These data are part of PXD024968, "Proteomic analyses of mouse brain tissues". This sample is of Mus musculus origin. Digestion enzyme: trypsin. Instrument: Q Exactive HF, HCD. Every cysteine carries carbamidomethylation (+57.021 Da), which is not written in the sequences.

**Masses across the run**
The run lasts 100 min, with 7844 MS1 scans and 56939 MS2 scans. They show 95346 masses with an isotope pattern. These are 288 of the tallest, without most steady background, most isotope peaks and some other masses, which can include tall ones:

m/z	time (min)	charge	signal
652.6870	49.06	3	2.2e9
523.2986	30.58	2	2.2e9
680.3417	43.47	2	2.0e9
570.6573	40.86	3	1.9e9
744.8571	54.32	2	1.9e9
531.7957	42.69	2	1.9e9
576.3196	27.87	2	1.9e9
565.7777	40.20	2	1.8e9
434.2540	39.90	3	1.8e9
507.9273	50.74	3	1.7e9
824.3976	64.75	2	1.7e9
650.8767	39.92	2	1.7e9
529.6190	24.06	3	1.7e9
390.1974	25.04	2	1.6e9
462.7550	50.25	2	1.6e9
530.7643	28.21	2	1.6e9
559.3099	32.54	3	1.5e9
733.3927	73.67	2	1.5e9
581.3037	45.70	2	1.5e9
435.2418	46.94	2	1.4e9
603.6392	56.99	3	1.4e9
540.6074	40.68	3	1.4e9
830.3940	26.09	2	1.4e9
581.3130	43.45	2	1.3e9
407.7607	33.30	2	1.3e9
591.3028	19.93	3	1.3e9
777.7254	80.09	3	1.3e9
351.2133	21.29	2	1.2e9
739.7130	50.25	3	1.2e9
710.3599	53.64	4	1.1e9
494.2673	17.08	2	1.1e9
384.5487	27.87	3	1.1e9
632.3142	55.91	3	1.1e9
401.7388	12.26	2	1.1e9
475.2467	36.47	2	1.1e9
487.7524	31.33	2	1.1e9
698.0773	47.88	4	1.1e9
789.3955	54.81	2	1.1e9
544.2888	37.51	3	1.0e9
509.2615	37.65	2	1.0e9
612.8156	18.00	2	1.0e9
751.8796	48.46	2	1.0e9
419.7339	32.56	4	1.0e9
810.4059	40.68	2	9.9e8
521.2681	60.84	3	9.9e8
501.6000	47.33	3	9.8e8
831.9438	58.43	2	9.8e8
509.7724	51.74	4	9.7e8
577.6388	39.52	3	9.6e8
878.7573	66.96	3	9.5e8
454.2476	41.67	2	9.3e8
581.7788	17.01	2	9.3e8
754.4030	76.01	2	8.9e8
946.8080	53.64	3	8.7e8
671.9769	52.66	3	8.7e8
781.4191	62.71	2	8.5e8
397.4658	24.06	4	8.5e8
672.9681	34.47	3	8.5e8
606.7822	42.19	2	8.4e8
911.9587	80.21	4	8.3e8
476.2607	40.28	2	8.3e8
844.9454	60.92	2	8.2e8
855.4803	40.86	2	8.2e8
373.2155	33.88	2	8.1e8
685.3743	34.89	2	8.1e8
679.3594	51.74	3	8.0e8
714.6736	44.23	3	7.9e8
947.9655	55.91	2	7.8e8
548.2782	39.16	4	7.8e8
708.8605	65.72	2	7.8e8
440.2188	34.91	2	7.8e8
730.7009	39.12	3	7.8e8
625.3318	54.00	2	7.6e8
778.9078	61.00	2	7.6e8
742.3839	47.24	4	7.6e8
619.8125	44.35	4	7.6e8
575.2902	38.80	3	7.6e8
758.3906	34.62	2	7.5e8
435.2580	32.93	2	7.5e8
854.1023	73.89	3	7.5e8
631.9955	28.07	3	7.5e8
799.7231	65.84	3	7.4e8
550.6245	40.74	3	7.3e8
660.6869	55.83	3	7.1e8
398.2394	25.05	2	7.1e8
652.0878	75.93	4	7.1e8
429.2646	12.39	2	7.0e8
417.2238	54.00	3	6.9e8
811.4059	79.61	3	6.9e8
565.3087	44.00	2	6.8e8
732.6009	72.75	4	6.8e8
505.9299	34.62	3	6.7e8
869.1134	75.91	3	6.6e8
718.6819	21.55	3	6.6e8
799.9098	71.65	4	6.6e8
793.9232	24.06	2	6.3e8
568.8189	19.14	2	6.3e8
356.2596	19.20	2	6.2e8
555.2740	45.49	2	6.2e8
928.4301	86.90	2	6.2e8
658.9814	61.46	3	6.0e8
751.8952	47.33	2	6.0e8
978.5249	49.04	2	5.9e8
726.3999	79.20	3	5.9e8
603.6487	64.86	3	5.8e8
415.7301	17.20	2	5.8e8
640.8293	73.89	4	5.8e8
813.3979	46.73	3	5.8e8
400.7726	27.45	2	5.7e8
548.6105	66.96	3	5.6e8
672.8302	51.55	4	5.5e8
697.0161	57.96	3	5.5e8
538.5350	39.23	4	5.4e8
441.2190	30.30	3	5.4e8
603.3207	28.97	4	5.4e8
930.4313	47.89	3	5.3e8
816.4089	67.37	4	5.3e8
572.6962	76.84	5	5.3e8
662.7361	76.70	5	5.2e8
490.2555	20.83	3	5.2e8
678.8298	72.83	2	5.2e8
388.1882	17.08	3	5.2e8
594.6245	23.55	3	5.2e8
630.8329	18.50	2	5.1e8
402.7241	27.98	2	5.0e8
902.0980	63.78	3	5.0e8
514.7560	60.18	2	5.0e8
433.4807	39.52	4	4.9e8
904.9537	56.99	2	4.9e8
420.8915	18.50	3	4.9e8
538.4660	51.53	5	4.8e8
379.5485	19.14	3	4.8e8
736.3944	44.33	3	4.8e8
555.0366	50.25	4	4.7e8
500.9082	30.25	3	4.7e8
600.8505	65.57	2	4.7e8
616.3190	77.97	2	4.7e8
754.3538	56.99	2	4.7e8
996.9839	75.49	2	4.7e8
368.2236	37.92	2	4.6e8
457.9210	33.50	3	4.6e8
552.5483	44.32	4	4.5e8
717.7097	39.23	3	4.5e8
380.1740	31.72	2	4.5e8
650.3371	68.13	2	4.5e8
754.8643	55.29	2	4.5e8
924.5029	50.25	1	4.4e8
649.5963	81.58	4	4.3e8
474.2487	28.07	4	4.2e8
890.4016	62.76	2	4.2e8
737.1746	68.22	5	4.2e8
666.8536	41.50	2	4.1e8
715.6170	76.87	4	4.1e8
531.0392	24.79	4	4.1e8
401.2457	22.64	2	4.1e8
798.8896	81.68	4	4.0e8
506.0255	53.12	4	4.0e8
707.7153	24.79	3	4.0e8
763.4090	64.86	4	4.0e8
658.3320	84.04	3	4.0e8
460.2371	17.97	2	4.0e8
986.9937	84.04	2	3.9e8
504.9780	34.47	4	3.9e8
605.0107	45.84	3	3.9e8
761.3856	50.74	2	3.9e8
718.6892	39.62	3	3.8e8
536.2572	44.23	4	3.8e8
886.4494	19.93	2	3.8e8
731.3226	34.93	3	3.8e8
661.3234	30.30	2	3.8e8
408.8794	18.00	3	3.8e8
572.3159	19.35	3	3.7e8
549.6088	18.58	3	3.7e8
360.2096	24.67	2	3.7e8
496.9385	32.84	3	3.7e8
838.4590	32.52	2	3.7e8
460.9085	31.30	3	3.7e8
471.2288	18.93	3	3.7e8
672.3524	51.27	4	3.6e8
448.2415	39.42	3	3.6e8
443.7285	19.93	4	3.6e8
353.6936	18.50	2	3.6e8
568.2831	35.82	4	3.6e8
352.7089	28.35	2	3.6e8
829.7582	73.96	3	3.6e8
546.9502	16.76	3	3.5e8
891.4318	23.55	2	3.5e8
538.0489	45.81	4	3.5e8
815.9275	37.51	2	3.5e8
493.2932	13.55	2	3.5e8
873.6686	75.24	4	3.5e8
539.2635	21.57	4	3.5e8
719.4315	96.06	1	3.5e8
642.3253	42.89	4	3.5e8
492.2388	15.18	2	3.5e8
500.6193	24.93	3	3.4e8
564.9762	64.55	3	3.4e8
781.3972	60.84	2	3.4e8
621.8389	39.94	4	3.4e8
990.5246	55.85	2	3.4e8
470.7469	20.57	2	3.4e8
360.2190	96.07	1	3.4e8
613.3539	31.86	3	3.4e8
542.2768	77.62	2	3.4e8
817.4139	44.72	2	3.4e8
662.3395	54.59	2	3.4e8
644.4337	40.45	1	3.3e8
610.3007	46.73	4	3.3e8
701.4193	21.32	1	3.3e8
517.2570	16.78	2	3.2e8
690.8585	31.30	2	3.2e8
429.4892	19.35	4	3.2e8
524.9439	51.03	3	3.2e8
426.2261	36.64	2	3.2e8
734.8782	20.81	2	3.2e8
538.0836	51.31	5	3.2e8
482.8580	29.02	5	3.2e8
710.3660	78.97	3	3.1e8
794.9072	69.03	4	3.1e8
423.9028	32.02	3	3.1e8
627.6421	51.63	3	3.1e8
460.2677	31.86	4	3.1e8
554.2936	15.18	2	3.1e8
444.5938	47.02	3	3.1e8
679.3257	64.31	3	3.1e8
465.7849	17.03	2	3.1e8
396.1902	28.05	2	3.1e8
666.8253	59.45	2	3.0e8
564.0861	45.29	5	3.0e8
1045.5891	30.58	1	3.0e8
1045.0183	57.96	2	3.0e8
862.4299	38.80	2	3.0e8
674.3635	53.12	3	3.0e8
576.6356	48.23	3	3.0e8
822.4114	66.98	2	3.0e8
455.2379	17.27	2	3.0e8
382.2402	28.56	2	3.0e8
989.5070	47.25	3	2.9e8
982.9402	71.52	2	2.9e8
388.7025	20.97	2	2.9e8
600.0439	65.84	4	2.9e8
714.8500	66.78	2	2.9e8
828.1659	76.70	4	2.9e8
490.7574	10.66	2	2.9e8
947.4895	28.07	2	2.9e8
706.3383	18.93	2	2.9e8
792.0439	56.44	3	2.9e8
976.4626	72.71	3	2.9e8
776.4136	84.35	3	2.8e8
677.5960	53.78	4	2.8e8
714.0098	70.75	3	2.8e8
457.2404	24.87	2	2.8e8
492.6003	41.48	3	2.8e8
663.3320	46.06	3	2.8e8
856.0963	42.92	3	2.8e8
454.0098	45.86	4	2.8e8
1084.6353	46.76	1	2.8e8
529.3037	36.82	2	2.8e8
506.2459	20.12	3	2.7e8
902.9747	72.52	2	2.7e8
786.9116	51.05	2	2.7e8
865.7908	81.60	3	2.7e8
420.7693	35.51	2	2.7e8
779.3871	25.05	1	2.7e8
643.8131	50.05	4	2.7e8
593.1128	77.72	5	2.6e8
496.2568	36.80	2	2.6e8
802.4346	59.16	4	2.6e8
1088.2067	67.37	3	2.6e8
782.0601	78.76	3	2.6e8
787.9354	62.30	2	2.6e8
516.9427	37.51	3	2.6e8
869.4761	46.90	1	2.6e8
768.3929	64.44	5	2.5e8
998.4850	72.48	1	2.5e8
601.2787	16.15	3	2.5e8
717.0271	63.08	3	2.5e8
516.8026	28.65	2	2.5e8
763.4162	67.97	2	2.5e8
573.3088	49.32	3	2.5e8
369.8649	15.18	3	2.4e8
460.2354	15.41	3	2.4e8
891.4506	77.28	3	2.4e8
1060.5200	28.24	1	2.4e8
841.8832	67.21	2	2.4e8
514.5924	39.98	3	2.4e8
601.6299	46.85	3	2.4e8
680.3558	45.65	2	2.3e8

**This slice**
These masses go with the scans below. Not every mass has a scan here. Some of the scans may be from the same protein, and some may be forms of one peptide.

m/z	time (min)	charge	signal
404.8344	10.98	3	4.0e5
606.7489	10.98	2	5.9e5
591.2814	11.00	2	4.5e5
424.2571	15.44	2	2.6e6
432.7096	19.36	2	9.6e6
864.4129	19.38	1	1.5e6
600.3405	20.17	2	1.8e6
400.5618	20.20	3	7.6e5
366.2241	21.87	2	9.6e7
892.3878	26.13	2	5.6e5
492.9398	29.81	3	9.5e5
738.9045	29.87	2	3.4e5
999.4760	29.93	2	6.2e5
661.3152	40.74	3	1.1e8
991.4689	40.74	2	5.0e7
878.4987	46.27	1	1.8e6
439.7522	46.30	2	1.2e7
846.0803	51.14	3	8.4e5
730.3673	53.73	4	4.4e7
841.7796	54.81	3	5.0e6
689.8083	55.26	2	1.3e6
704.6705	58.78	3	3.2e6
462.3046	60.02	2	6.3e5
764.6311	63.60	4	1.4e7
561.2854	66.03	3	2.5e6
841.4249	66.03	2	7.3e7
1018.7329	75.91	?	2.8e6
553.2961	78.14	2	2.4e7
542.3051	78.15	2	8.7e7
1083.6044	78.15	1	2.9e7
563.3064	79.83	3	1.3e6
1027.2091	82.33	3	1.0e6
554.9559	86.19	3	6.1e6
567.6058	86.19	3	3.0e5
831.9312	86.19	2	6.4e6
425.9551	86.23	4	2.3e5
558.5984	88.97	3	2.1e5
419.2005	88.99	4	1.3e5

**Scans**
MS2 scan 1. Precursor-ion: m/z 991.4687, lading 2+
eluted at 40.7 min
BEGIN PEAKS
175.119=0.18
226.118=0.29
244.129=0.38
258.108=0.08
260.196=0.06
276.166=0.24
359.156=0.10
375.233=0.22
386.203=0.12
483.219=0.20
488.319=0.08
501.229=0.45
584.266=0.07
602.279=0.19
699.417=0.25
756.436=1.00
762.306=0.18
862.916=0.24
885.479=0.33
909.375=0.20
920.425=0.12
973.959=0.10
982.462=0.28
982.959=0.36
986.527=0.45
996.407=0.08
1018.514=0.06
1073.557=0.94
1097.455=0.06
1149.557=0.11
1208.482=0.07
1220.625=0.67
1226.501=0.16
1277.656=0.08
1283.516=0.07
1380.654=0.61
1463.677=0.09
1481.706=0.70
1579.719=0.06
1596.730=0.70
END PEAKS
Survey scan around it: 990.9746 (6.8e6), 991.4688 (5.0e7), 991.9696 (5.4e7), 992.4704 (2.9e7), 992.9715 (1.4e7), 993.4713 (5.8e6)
Matched peaks: 175.119 (y1), 244.129 (int(DK)), 258.108 (b3), 276.166 (y2), 359.156 (int(DKD)), 375.233 (y3), 386.203 (b4), 483.219 (b5-H2O), 488.319 (y4), 501.229 (b5), 584.266 (b6-H2O), 602.279 (b6), 699.417 (y6), 756.436 (y7), 762.306 (b7), 862.916 (y15^2+), 885.479 (y8), 909.375 (b8), 920.425 (y16^2+), 982.462 (p-H2O^2+), 982.959 (p-NH3^2+), 986.527 (y9), 996.407 (b9), 1073.557 (y10), 1097.455 (b10), 1208.482 (b11-H2O), 1220.625 (y11), 1226.501 (b11), 1283.516 (b12), 1380.654 (y12), 1481.706 (y13), 1596.730 (y14)
Best hit: AADKDTCFSTEGPNLVTR - 99%

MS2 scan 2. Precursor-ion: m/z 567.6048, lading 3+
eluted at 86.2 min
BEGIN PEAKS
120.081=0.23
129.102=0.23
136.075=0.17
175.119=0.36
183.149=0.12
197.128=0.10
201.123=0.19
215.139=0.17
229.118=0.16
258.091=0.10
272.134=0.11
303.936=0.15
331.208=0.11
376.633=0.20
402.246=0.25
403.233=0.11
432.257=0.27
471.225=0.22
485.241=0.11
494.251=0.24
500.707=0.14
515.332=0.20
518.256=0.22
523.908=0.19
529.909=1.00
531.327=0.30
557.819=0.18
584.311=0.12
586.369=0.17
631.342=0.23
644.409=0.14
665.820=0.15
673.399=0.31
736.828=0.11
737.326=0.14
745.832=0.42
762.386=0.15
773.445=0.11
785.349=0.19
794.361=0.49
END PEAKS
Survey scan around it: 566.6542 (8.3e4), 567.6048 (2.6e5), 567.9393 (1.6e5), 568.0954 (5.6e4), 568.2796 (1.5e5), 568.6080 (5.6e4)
Matched peaks: 136.075 (Imm-Y), 175.119 (y1), 183.149 (a2), 272.134 (y2-NH3), 402.246 (y3), 515.332 (y4), 529.909 (y13^3+), 586.369 (y5), 665.820 (y11^2+), 673.399 (y6), 736.828 (y12-H2O^2+), 737.326 (y12-NH3^2+), 745.832 (y12^2+), 785.349 (y13-H2O^2+), 794.361 (y13^2+)
Best hit: LPCVEDYLSAILNR with a calcium ion in place of two protons (+37.947 Da) (unlocalised) - 90%

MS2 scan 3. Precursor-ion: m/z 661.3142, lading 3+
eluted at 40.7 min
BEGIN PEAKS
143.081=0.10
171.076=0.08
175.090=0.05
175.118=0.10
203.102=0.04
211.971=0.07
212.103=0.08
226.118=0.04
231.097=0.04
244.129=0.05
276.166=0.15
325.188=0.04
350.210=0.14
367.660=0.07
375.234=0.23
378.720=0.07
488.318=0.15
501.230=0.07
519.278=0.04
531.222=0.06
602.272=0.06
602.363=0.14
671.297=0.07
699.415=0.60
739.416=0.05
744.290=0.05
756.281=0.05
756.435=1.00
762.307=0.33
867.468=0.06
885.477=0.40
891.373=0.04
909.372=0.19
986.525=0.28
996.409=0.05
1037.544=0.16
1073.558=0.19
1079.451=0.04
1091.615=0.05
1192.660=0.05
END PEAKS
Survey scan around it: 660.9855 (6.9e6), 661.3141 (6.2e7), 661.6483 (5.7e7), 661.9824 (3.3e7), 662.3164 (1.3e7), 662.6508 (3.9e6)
Same neutral mass as scan 1, in a different charge state and at about the same time. Recurring here: scan 1's y2, y3, y4, y6, y7, y8, y9 and y10.
Matched peaks: 143.081 (b2), 175.118 (y1), 203.102 (int(TE-CO)), 212.103 (int(PN)), 231.097 (int(TE)), 244.129 (int(DK)), 276.166 (y2), 325.188 (int(PNL)), 350.210 (y6^2+), 375.234 (y3), 378.720 (y7^2+), 488.318 (y4), 501.230 (b5), 602.272 (b6), 602.363 (y5), 699.415 (y6), 744.290 (b7-H2O), 756.435 (y7), 762.307 (b7), 867.468 (y8-H2O), 885.477 (y8), 891.373 (b8-H2O), 909.372 (b8), 986.525 (y9), 996.409 (b9), 1073.558 (y10), 1079.451 (b10-H2O)
Best hit: AADKDTCFSTEGPNLVTR - 99%

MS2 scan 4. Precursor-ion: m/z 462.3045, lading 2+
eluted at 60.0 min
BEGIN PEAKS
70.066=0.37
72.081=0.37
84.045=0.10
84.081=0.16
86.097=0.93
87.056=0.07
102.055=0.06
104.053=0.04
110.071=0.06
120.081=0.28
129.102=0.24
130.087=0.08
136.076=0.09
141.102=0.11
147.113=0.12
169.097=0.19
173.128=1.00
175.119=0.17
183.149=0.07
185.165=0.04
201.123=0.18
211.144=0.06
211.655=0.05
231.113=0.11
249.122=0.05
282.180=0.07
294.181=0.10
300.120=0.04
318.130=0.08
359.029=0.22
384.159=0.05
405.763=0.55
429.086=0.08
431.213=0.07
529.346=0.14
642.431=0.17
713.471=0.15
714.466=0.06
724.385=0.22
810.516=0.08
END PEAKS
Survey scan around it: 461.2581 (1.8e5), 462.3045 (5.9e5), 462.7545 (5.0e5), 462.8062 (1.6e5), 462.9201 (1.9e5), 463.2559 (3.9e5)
Matched peaks: 70.066 (Imm-P), 84.045 (Imm-Q-NH3), 86.097 (Imm-L/I), 175.119 (y1), 183.149 (a2), 211.144 (b2), 282.180 (b3), 405.763 (y7^2+), 529.346 (y4), 642.431 (y5), 713.471 (y6), 810.516 (y7)
Best hit: IPALQILR - 99%

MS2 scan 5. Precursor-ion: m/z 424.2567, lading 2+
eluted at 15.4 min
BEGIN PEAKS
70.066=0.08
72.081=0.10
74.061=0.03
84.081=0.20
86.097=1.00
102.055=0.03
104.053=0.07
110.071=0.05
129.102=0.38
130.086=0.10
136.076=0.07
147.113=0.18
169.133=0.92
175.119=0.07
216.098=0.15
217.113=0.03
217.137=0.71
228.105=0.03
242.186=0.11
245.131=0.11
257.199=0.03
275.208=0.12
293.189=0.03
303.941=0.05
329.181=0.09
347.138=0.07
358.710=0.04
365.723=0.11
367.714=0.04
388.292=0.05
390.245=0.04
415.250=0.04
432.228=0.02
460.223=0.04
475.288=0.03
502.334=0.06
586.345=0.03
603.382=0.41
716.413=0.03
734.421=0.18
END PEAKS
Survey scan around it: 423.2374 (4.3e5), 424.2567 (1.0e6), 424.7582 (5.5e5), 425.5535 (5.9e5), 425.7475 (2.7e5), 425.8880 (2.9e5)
Matched peaks: no ion series assigned
Best hit: none found

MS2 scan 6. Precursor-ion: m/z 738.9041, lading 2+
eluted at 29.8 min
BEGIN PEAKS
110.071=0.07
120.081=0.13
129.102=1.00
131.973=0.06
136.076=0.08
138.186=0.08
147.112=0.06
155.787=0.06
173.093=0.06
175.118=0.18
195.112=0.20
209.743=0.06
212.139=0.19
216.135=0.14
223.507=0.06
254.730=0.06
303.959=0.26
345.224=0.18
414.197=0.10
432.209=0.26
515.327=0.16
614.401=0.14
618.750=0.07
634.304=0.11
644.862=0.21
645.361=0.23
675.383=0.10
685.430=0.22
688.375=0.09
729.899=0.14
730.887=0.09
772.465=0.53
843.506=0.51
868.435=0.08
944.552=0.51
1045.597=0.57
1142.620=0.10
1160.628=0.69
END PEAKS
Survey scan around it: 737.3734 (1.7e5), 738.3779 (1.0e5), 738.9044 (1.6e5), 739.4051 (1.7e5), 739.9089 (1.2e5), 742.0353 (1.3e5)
Matched peaks: 173.093 (int(TA)), 175.118 (y1), 216.135 (int(SK)), 345.224 (y3), 414.197 (b4-H2O), 432.209 (b4), 515.327 (y5), 614.401 (y6), 634.304 (b6), 644.862 (y13^2+), 645.361 (y13^2+ isotope), 685.430 (y7), 688.375 (y14^2+), 729.899 (p-H2O^2+), 772.465 (y8), 843.506 (y9), 944.552 (y10), 1045.597 (y11), 1142.620 (y12-H2O), 1160.628 (y12)
Best hit: TSKDTTASAVAVGLR - 99%

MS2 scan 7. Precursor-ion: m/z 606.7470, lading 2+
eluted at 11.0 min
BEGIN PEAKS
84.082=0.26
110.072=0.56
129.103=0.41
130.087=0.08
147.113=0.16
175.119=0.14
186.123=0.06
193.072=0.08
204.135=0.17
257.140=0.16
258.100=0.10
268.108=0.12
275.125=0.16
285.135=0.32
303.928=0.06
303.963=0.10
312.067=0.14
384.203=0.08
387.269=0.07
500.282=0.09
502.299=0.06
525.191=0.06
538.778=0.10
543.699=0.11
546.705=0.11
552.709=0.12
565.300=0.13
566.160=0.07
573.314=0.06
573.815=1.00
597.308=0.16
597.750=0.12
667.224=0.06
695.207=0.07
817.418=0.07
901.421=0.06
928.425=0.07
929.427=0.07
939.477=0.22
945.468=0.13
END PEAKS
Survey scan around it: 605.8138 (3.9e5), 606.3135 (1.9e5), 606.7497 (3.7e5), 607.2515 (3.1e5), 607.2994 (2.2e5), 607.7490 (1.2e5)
Matched peaks: 84.082 (Imm-K-NH3), 110.072 (Imm-H), 129.103 (y1-H2O), 130.087 (y1-NH3), 147.113 (y1), 186.123 (y2-H2O), 204.135 (y2), 257.140 (a2), 285.135 (b2), 384.203 (b3), 500.282 (y5-H2O), 566.160 (b4), 695.207 (b5)
Best hit: FHVEEEGKGK and an iron(III) ion in place of three protons (+52.911 Da), position not fixed by the fragments - 90%

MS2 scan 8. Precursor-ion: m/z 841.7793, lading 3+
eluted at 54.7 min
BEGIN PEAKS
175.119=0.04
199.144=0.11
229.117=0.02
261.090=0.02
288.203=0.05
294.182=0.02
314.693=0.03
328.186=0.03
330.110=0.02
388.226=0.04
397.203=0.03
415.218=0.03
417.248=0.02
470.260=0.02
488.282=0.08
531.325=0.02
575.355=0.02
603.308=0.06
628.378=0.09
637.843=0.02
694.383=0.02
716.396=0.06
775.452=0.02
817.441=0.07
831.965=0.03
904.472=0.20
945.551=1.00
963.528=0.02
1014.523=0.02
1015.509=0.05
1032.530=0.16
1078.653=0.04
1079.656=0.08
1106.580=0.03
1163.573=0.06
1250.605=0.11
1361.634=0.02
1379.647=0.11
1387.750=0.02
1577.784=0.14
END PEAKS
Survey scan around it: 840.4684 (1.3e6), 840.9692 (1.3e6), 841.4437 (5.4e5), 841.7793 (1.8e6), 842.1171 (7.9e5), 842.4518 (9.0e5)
Matched peaks: no ion series assigned
Best hit: not identified

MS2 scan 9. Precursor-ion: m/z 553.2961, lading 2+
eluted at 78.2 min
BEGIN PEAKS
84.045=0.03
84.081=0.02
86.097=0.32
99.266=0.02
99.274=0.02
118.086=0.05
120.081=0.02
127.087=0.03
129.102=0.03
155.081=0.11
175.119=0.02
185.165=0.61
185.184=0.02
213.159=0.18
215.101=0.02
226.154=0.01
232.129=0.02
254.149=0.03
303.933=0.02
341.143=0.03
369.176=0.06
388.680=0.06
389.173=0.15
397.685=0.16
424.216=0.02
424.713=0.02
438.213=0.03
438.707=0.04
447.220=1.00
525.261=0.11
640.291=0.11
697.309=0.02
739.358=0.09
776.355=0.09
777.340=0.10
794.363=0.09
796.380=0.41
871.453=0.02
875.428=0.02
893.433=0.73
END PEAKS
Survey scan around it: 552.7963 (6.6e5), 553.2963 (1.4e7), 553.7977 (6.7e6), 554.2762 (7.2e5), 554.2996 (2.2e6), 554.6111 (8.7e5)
Matched peaks: no ion series assigned
Best hit: not identified

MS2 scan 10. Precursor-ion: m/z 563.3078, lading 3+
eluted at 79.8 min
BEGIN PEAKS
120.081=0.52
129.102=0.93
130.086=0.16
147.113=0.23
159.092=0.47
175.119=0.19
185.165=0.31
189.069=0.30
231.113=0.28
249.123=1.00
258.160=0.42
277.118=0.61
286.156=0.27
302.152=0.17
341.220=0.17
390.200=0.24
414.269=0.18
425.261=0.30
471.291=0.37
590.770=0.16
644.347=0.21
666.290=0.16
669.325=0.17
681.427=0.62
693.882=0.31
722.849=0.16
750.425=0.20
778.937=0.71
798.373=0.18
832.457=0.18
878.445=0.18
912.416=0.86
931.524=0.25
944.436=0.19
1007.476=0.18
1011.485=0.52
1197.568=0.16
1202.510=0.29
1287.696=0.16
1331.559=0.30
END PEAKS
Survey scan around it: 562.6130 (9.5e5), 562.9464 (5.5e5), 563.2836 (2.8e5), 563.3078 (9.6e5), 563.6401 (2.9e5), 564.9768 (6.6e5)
Matched peaks: 129.102 (y1-H2O), 130.086 (y1-NH3), 147.113 (y1), 189.069 (b2), 302.152 (b3), 341.220 (y7^2+), 414.269 (y4), 471.291 (y5), 644.347 (y12^2+), 681.427 (y7), 693.882 (y13^2+), 750.425 (y14^2+), 778.937 (y15^2+), 832.457 (y8), 931.524 (y9), 1007.476 (b9), 1287.696 (y12)
Best hit: MGLVDQLVEPLGPGIK with a sodium ion in place of a proton (+21.982 Da); the site is not settled - 90%

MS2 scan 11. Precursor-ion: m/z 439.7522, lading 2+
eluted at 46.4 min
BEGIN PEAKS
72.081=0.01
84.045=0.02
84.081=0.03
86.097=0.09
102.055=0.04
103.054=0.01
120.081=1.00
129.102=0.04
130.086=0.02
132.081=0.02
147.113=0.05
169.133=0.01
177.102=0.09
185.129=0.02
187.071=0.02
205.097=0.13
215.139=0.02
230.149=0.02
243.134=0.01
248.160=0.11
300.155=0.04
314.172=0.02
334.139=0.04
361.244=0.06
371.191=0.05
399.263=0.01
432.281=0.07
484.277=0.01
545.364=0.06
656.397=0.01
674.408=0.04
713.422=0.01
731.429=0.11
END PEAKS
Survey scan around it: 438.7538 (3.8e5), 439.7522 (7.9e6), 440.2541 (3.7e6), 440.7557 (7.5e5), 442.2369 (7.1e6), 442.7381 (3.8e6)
Matched peaks: 84.045 (Imm-E-H2O), 84.081 (Imm-K-NH3), 86.097 (Imm-L/I), 102.055 (Imm-E), 120.081 (Imm-F), 129.102 (y1-H2O), 130.086 (y1-NH3), 147.113 (y1), 177.102 (a2), 185.129 (int(LA)), 187.071 (int(GE)), 205.097 (b2), 215.139 (int(LT)), 230.149 (y2-H2O), 243.134 (int(EL)), 248.160 (y2), 300.155 (int(GEL)), 314.172 (int(ELA)), 334.139 (b3), 361.244 (y3), 371.191 (int(GELA)), 399.263 (int(LALT)), 432.281 (y4), 545.364 (y5), 656.397 (y6-H2O), 674.408 (y6), 713.422 (y7-H2O), 731.429 (y7)
Best hit: FGELALTK - 99%

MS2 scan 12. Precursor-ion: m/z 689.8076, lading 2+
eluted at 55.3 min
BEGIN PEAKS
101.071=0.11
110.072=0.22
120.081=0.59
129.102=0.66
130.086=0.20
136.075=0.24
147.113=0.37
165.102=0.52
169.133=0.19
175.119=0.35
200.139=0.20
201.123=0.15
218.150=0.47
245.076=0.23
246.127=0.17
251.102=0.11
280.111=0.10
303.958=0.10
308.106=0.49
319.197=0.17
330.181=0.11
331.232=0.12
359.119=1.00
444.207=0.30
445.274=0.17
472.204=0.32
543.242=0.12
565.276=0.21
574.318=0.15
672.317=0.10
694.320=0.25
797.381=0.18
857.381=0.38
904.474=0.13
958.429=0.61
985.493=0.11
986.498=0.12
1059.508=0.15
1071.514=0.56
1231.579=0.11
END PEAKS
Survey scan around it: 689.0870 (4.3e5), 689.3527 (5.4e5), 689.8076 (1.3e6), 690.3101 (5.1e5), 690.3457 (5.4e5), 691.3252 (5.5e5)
Matched peaks: 120.081 (Imm-F), 136.075 (Imm-Y), 175.119 (y1), 280.111 (a2), 308.106 (b2), 565.276 (y5), 694.320 (y6), 857.381 (y7), 958.429 (y8), 1071.514 (y9)
Best hit: FCLTYEASMTR - 99%

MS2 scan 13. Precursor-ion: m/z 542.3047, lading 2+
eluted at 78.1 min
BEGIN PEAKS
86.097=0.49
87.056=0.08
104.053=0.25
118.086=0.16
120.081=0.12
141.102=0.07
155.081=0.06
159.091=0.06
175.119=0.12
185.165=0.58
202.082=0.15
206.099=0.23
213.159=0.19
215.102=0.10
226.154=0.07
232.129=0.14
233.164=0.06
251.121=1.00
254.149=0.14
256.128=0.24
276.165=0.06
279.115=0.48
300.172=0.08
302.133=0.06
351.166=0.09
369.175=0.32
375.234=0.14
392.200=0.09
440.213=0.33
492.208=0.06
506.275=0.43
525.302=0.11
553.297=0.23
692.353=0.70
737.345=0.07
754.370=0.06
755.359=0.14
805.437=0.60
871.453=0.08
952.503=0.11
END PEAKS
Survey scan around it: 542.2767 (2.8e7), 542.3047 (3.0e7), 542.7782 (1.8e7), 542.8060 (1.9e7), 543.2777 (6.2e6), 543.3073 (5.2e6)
Matched peaks: 86.097 (Imm-L/I), 87.056 (Imm-N), 118.086 (y1), 185.165 (a2), 213.159 (b2), 215.102 (y2-NH3), 232.129 (y2), 254.149 (int(PGV)), 302.133 (y3-NH3), 369.175 (int(PGVD)), 440.213 (int(PGVDA)), 553.297 (int(PGVDAL)), 871.453 (y9)
Best hit: VLPGVDALSNV - 90%
Likely co-fragmented peptide: MFLWMVTR (2+), giving 175.119 (y1), 276.165 (y2), 279.115 (b2), 375.234 (y3), 392.200 (b3), 506.275 (y4), 692.353 (y5), 805.437 (y6), 952.503 (y7)

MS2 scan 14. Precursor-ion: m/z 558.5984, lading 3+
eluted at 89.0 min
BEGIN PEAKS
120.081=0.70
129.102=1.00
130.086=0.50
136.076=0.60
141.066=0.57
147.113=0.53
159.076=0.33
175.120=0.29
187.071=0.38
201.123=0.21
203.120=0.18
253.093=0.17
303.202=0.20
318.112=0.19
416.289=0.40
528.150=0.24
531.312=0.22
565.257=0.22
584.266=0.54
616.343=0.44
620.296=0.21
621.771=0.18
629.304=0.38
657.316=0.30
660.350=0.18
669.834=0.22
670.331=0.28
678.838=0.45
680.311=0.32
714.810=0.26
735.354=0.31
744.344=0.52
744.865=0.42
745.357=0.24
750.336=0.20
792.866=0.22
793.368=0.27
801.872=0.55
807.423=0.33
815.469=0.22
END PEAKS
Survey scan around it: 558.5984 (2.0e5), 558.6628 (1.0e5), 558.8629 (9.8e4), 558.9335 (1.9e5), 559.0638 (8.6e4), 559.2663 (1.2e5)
Matched peaks: 120.081 (Imm-F), 129.102 (y1-H2O), 130.086 (y1-NH3), 147.113 (y1), 159.076 (a2), 187.071 (b2), 303.202 (y3), 318.112 (b3), 416.289 (y4), 531.312 (y5), 620.296 (y11-H2O^2+), 629.304 (y11^2+), 660.350 (y6), 669.834 (y12-H2O^2+), 670.331 (y12-NH3^2+), 678.838 (y12^2+), 735.354 (y13-H2O^2+), 792.866 (y14-H2O^2+), 793.368 (y14-NH3^2+), 801.872 (y14^2+), 807.423 (y7)
Best hit: ADMVIEAVFEDLGVK and a potassium ion in place of a proton (+37.956 Da), position not fixed by the fragments - 90%

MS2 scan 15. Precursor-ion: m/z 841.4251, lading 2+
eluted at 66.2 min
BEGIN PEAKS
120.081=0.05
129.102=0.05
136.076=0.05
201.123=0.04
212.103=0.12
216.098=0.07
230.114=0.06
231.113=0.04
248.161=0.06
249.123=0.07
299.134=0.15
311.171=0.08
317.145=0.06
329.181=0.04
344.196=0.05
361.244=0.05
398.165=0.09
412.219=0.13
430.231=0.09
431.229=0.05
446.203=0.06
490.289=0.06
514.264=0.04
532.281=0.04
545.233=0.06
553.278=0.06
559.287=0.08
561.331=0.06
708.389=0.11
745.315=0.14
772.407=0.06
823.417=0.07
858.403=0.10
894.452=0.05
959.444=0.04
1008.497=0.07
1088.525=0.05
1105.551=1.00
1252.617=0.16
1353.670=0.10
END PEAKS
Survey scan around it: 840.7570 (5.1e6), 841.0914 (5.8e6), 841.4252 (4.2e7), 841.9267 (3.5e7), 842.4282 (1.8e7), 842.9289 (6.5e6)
Matched peaks: 120.081 (Imm-F), 129.102 (y1-H2O), 201.123 (b2), 212.103 (int(PN)), 216.098 (int(SQ)), 230.114 (int(QT)), 231.113 (int(TF-H2O)), 248.161 (y2), 249.123 (int(TF)), 299.134 (int(SQT-H2O)), 311.171 (b3-H2O), 317.145 (int(SQT)), 329.181 (b3), 361.244 (y3), 398.165 (int(PNAD)), 412.219 (y7^2+), 430.231 (b4), 490.289 (y4), 545.233 (int(PNADF)), 553.278 (y10^2+), 559.287 (b5-H2O), 561.331 (y5), 708.389 (y6), 823.417 (y7), 894.452 (y8), 1008.497 (y9), 1088.525 (y10-NH3), 1105.551 (y10), 1252.617 (y11), 1353.670 (y12)
Best hit: LSQTFPNADFAEITK - 99%

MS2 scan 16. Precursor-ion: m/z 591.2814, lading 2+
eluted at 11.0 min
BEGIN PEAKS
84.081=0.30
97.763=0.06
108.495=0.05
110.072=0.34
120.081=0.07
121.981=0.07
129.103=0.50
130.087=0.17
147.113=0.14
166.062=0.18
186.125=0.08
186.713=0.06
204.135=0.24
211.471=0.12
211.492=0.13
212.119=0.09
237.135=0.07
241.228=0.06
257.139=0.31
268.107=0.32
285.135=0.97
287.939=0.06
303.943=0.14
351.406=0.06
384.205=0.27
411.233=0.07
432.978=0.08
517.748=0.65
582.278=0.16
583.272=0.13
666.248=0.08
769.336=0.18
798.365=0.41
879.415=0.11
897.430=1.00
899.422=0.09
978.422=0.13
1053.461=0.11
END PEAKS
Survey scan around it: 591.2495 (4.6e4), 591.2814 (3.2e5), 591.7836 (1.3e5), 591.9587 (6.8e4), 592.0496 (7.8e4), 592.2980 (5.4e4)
Against scan 7, this peptide measures about 30.93 Da lighter. The peaks in common include scan 7's b2, b3, y1 and y2.
Matched peaks: 84.081 (Imm-K-NH3), 110.072 (Imm-H), 120.081 (Imm-F), 129.103 (y1-H2O), 130.087 (y1-NH3), 147.113 (y1), 186.125 (y2-H2O), 204.135 (y2), 237.135 (int(HV)), 257.139 (a2), 285.135 (b2), 384.205 (b3), 517.748 (y9^2+), 582.278 (p-H2O^2+), 798.365 (y7), 879.415 (y8-H2O), 897.430 (y8), 978.422 (b8)
Best hit: FHVEEEGKGK with a sodium ion in place of a proton (+21.982 Da) (unlocalised) - 90%

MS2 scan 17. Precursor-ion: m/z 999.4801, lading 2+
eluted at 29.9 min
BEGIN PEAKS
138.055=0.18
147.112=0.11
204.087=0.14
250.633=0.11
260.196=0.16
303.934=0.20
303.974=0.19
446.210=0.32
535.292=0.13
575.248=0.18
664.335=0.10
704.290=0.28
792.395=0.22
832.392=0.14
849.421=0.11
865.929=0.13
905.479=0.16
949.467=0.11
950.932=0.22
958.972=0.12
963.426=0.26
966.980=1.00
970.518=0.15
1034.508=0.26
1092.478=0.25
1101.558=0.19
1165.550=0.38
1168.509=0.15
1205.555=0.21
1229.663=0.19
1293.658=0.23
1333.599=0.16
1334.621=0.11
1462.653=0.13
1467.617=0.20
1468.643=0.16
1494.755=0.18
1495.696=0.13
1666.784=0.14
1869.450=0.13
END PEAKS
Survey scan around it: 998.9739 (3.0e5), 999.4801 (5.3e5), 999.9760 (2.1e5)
Matched peaks: 147.112 (y1), 260.196 (y2), 446.210 (b4), 535.292 (y4), 575.248 (b5), 664.335 (y5), 704.290 (b6), 792.395 (y6), 832.392 (b7), 905.479 (y7), 963.426 (b8), 966.980 (p-CH4SO^2+), 970.518 (y8-CH4SO), 1034.508 (y8), 1092.478 (b9), 1101.558 (y9-CH4SO), 1165.550 (y9), 1205.555 (b10), 1229.663 (y10-CH4SO), 1293.658 (y10), 1333.599 (b11), 1462.653 (b12), 1666.784 (y13)
Best hit: AMKDEEKMELQEM(ox)QLK selected as M+1 - 90%

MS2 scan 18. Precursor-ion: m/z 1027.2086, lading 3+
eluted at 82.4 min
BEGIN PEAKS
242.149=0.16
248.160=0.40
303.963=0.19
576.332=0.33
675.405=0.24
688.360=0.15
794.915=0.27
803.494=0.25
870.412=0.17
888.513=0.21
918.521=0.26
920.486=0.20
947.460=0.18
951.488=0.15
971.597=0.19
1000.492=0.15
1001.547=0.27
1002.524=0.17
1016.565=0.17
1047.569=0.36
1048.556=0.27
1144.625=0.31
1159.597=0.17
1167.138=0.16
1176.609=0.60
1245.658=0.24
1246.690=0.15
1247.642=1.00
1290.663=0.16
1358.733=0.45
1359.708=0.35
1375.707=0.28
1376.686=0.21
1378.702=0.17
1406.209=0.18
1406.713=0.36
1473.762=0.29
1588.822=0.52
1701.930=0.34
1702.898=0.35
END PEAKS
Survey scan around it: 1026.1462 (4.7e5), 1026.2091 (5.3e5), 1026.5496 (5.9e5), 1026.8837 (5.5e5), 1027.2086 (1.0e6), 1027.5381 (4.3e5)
Matched peaks: 248.160 (y2), 1048.556 (y19^2+), 1159.597 (b21^2+), 1290.663 (y23^2+), 1359.708 (b25^2+)
Best hit: AWAVARLSQTFPNADFAEITKLATDLTK selected as M+1 - 20%; else GATYGKPVHHGVNQLKFARSLQSVAEER - 15%; else something else - 65%
More than one peptide fits the precursor and some of the fragments.

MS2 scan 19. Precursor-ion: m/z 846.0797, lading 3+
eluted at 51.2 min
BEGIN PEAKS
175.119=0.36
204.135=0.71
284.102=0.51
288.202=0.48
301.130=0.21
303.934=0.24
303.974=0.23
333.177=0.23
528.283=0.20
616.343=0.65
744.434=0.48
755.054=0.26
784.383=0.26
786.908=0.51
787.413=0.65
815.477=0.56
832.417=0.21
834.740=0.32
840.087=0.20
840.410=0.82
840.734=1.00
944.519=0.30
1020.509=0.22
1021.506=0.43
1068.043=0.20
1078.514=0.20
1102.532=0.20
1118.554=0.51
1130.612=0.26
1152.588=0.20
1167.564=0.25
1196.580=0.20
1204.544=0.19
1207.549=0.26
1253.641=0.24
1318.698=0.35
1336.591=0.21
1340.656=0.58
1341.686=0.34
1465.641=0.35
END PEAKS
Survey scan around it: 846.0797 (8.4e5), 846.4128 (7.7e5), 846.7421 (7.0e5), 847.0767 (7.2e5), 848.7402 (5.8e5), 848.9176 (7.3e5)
Matched peaks: 204.135 (y2), 284.102 (b2-NH3), 301.130 (b2), 333.177 (y3), 832.417 (y17^2+), 840.087 (p-H2O^3+), 840.410 (p-NH3^3+), 1068.043 (y21^2+), 1102.532 (b21^2+), 1118.554 (y22^2+), 1152.588 (y12), 1196.580 (b10), 1253.641 (y13), 1340.656 (y14)
Best hit: WNTEDKVSHVSTGGGASLELLEGK + a sodium ion in place of a proton (+21.982 Da) (site open) - 40%; else something else - 60%

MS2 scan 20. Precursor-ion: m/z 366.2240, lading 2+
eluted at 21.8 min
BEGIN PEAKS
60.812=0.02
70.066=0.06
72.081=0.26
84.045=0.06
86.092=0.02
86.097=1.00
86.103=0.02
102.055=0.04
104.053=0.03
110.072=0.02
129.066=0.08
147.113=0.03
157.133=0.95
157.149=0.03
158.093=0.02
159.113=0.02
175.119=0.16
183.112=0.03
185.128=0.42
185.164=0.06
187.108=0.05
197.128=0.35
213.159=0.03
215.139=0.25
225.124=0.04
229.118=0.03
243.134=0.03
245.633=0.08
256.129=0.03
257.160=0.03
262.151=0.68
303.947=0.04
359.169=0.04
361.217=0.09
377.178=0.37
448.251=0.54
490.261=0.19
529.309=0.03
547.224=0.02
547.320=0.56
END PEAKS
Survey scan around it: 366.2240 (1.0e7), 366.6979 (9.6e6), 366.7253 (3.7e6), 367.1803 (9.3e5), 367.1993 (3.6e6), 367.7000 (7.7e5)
Matched peaks: 72.081 (Imm-V), 86.097 (Imm-L/I), 157.133 (a2), 158.093 (y1-NH3), 159.113 (int(VS-CO)), 175.119 (y1), 185.128 (b2), 185.164 (int(LV-CO)), 187.108 (int(VS)), 213.159 (int(LV)), 257.160 (y2-NH3), 361.217 (y3), 448.251 (y4), 529.309 (y5-H2O), 547.320 (y5)
Best hit: ALVSSVR - 65%; else something else - 35%

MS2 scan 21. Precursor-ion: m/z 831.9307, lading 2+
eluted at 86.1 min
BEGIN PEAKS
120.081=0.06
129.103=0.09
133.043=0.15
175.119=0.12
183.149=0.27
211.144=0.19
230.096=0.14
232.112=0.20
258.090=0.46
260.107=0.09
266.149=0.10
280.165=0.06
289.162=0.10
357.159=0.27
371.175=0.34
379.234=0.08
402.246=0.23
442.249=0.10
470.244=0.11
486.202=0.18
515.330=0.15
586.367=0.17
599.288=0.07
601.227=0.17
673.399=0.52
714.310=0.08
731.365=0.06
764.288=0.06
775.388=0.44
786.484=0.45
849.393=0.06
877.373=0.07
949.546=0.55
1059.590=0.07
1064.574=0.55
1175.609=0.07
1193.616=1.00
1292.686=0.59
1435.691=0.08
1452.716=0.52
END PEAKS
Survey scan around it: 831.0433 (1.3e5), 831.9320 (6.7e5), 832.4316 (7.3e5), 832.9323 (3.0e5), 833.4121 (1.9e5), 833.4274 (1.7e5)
Relative to scan 2, this peptide measures about 37.95 Da lighter. The peaks in common include that scan's y1, y3, y4, y5 and y6. Moved by the same mass, divided by the ion's charge: scan 2's y13^2+ to 775.388.
Matched peaks: 133.043 (Imm-C(cam)), 175.119 (y1), 183.149 (a2), 211.144 (b2), 230.096 (int(PC-CO)), 232.112 (int(CV-CO)), 258.090 (int(PC)), 260.107 (int(CV)), 289.162 (y2), 357.159 (int(PCV)), 371.175 (b3), 402.246 (y3), 442.249 (a4), 470.244 (b4), 486.202 (int(PCVE)), 515.330 (y4), 586.367 (y5), 599.288 (b5), 601.227 (int(PCVED)), 673.399 (y6), 714.310 (b6), 764.288 (int(PCVEDY)), 775.388 (y13^2+), 786.484 (y7), 877.373 (b7), 949.546 (y8), 1064.574 (y9), 1175.609 (y10-H2O), 1193.616 (y10), 1292.686 (y11), 1435.691 (y12-NH3), 1452.716 (y12)
Best hit: LPCVEDYLSAILNR - 99%

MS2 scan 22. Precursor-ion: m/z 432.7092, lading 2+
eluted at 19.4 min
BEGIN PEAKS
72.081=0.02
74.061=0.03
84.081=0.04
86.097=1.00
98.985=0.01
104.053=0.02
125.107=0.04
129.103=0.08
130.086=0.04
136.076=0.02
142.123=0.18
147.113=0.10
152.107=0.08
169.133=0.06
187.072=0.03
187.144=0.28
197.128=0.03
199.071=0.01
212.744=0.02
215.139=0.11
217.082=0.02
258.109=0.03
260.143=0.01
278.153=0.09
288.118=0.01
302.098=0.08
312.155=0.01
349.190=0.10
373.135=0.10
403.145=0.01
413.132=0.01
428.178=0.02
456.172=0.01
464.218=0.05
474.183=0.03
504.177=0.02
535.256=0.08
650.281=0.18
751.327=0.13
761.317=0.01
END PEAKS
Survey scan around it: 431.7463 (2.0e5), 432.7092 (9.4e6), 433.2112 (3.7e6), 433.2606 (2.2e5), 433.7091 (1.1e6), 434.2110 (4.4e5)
Matched peaks: 74.061 (Imm-T), 84.081 (Imm-K-NH3), 86.097 (Imm-L/I), 104.053 (Imm-M), 129.103 (y1-H2O), 130.086 (y1-NH3), 147.113 (y1), 187.072 (int(DA)), 187.144 (a2), 197.128 (b2-H2O), 199.071 (int(TD-H2O)), 215.139 (b2), 217.082 (int(TD)), 258.109 (int(ADA)), 260.143 (y2-H2O), 278.153 (y2), 288.118 (int(TDA)), 302.098 (int(DAD)), 312.155 (b3-H2O), 349.190 (y3), 373.135 (int(DADA)), 403.145 (int(TDAD)), 464.218 (y4), 535.256 (y5), 650.281 (y6), 751.327 (y7)
Best hit: LTDADAMK - 99%

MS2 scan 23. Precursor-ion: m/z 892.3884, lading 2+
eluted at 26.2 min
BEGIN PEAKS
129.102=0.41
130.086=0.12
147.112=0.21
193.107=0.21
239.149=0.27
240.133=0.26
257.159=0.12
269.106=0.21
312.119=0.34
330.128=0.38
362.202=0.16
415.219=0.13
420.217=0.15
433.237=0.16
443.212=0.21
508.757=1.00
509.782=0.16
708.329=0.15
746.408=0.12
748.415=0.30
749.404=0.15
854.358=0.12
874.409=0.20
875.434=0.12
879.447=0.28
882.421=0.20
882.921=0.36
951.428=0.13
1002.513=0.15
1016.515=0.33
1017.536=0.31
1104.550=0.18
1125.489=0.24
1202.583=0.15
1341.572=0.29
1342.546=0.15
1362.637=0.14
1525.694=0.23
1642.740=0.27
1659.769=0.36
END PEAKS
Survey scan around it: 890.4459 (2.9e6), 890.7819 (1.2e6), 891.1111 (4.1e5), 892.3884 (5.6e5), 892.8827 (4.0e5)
Matched peaks: 129.102 (y1-H2O), 130.086 (y1-NH3), 147.112 (y1), 312.119 (b3-H2O), 330.128 (b3), 415.219 (a4), 420.217 (y4), 443.212 (b4), 708.329 (y6), 951.428 (y9), 1125.489 (y11), 1341.572 (y13)
Best hit: (ac)-ATDISESSGADCKGDTK - 90%
Likely co-fragmented peptide: QKYEETQAELEASQK (2+), giving 257.159 (b2), 362.202 (y3), 433.237 (y4), 1104.550 (y10), 1362.637 (y12), 1525.694 (y13)

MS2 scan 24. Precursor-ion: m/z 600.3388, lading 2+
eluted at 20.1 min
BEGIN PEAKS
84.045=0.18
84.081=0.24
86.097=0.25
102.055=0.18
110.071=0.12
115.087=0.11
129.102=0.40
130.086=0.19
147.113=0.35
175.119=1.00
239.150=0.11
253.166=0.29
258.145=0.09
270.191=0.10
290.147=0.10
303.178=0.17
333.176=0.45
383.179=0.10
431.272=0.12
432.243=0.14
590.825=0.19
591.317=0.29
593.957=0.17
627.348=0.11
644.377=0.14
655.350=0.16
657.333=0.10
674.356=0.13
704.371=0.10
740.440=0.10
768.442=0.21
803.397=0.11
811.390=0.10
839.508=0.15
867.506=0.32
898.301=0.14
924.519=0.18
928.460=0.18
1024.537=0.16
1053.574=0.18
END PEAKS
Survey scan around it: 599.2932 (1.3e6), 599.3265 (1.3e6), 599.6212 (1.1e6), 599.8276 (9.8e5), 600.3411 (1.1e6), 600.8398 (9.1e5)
Matched peaks: 84.045 (Imm-E-H2O), 84.081 (Imm-K-NH3), 86.097 (Imm-L/I), 102.055 (Imm-E), 129.102 (y1-H2O), 130.086 (y1-NH3), 147.113 (y1), 253.166 (b2-NH3), 258.145 (y2-H2O), 270.191 (b2), 333.176 (y3), 432.243 (y4), 655.350 (b5), 740.440 (a6), 768.442 (b6), 839.508 (a7), 867.506 (b7), 924.519 (b8), 1053.574 (b9)
Best hit: LREQQLVGEK - 99%

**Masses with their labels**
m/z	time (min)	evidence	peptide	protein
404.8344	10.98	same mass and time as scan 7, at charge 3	FHVEEEGKGK and an iron(III) ion in place of three protons (+52.911 Da), position not fixed by the fragments	Pgk1 (or a close relative)
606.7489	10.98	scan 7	FHVEEEGKGK with an iron(III) ion in place of three protons (+52.911 Da); the site is not settled	Pgk1 (or a close relative)
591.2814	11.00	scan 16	FHVEEEGKGK plus a sodium ion in place of a proton (+21.982 Da), site not determined	Pgk1 (or a close relative)
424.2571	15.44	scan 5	unlabelled	-
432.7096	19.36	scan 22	LTDADAMK	Atp5f1a
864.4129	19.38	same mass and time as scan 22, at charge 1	LTDADAMK	Atp5f1a
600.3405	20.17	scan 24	LREQQLVGEK	Dag1
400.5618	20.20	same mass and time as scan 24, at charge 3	LREQQLVGEK	Dag1
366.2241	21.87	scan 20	ALVSSVR (uncertain)	Alb, if the peptide is right
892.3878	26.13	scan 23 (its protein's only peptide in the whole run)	(ac)-ATDISESSGADCKGDTK	Denr (rests on one peptide)
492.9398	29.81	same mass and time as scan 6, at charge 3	TSKDTTASAVAVGLR	Hadha
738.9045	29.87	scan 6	TSKDTTASAVAVGLR	Hadha
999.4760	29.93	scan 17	AMKDEEKMELQEM(ox)QLK selected as M+1	Tpm2
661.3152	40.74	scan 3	AADKDTCFSTEGPNLVTR	Alb
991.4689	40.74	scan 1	AADKDTCFSTEGPNLVTR	Alb
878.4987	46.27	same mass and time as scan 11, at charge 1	FGELALTK	Hadha
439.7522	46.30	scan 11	FGELALTK	Hadha
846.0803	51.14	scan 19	WNTEDKVSHVSTGGGASLELLEGK, carrying a sodium ion in place of a proton (+21.982 Da) at an undetermined site (only a guess)	Pgk1, if the peptide is right
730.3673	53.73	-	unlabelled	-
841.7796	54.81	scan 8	unlabelled	-
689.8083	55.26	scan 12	FCLTYEASMTR	Cpt1b (or a close relative)
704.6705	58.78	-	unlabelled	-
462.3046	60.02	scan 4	IPALQILR	Ptcd3
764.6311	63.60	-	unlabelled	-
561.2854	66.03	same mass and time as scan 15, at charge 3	LSQTFPNADFAEITK	Alb
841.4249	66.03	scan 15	LSQTFPNADFAEITK	Alb
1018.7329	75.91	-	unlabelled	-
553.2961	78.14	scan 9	unlabelled	-
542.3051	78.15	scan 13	VLPGVDALSNV	Pgk1
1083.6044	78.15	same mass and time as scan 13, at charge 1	VLPGVDALSNV	Pgk1
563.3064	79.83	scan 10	MGLVDQLVEPLGPGIK with a sodium ion in place of a proton (+21.982 Da) (unlocalised)	Hadha
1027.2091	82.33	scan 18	AWAVARLSQTFPNADFAEITKLATDLTK selected as M+1 (only a guess)	Alb, if the peptide is right
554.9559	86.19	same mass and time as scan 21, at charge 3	LPCVEDYLSAILNR	Alb
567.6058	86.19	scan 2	LPCVEDYLSAILNR with a calcium ion in place of two protons (+37.947 Da); the site is not settled	Alb
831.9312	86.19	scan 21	LPCVEDYLSAILNR	Alb
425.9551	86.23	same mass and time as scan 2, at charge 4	LPCVEDYLSAILNR + a calcium ion in place of two protons (+37.947 Da) (site open)	Alb
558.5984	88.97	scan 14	ADMVIEAVFEDLGVK plus a potassium ion in place of a proton (+37.956 Da), site not determined	Hadha
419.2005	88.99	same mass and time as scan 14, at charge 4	ADMVIEAVFEDLGVK and a potassium ion in place of a proton (+37.956 Da), position not fixed by the fragments	Hadha

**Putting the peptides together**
- Scans 1, 2, 3, 15 and 21: 3 peptides of Albumin (Alb, P07724). These scans cover residues 243-257, 470-483 and 585-602 of its 608 residues. Scans 18 and 20 may belong here too.
- Scans 6, 10, 11 and 14: 4 peptides of Trifunctional enzyme subunit alpha, mitochondrial (Hadha, Q8BMS1). These scans cover residues 215-230, 327-334, 441-455 and 517-531 of its 763 residues.
- Scans 7, 13 and 16: 2 peptides of Phosphoglycerate kinase 1 (Pgk1, P09411). These scans cover residues 124-133 and 407-417 of its 417 residues. 1 of the peptides could also come from a close relative. Scan 19 may belong here too.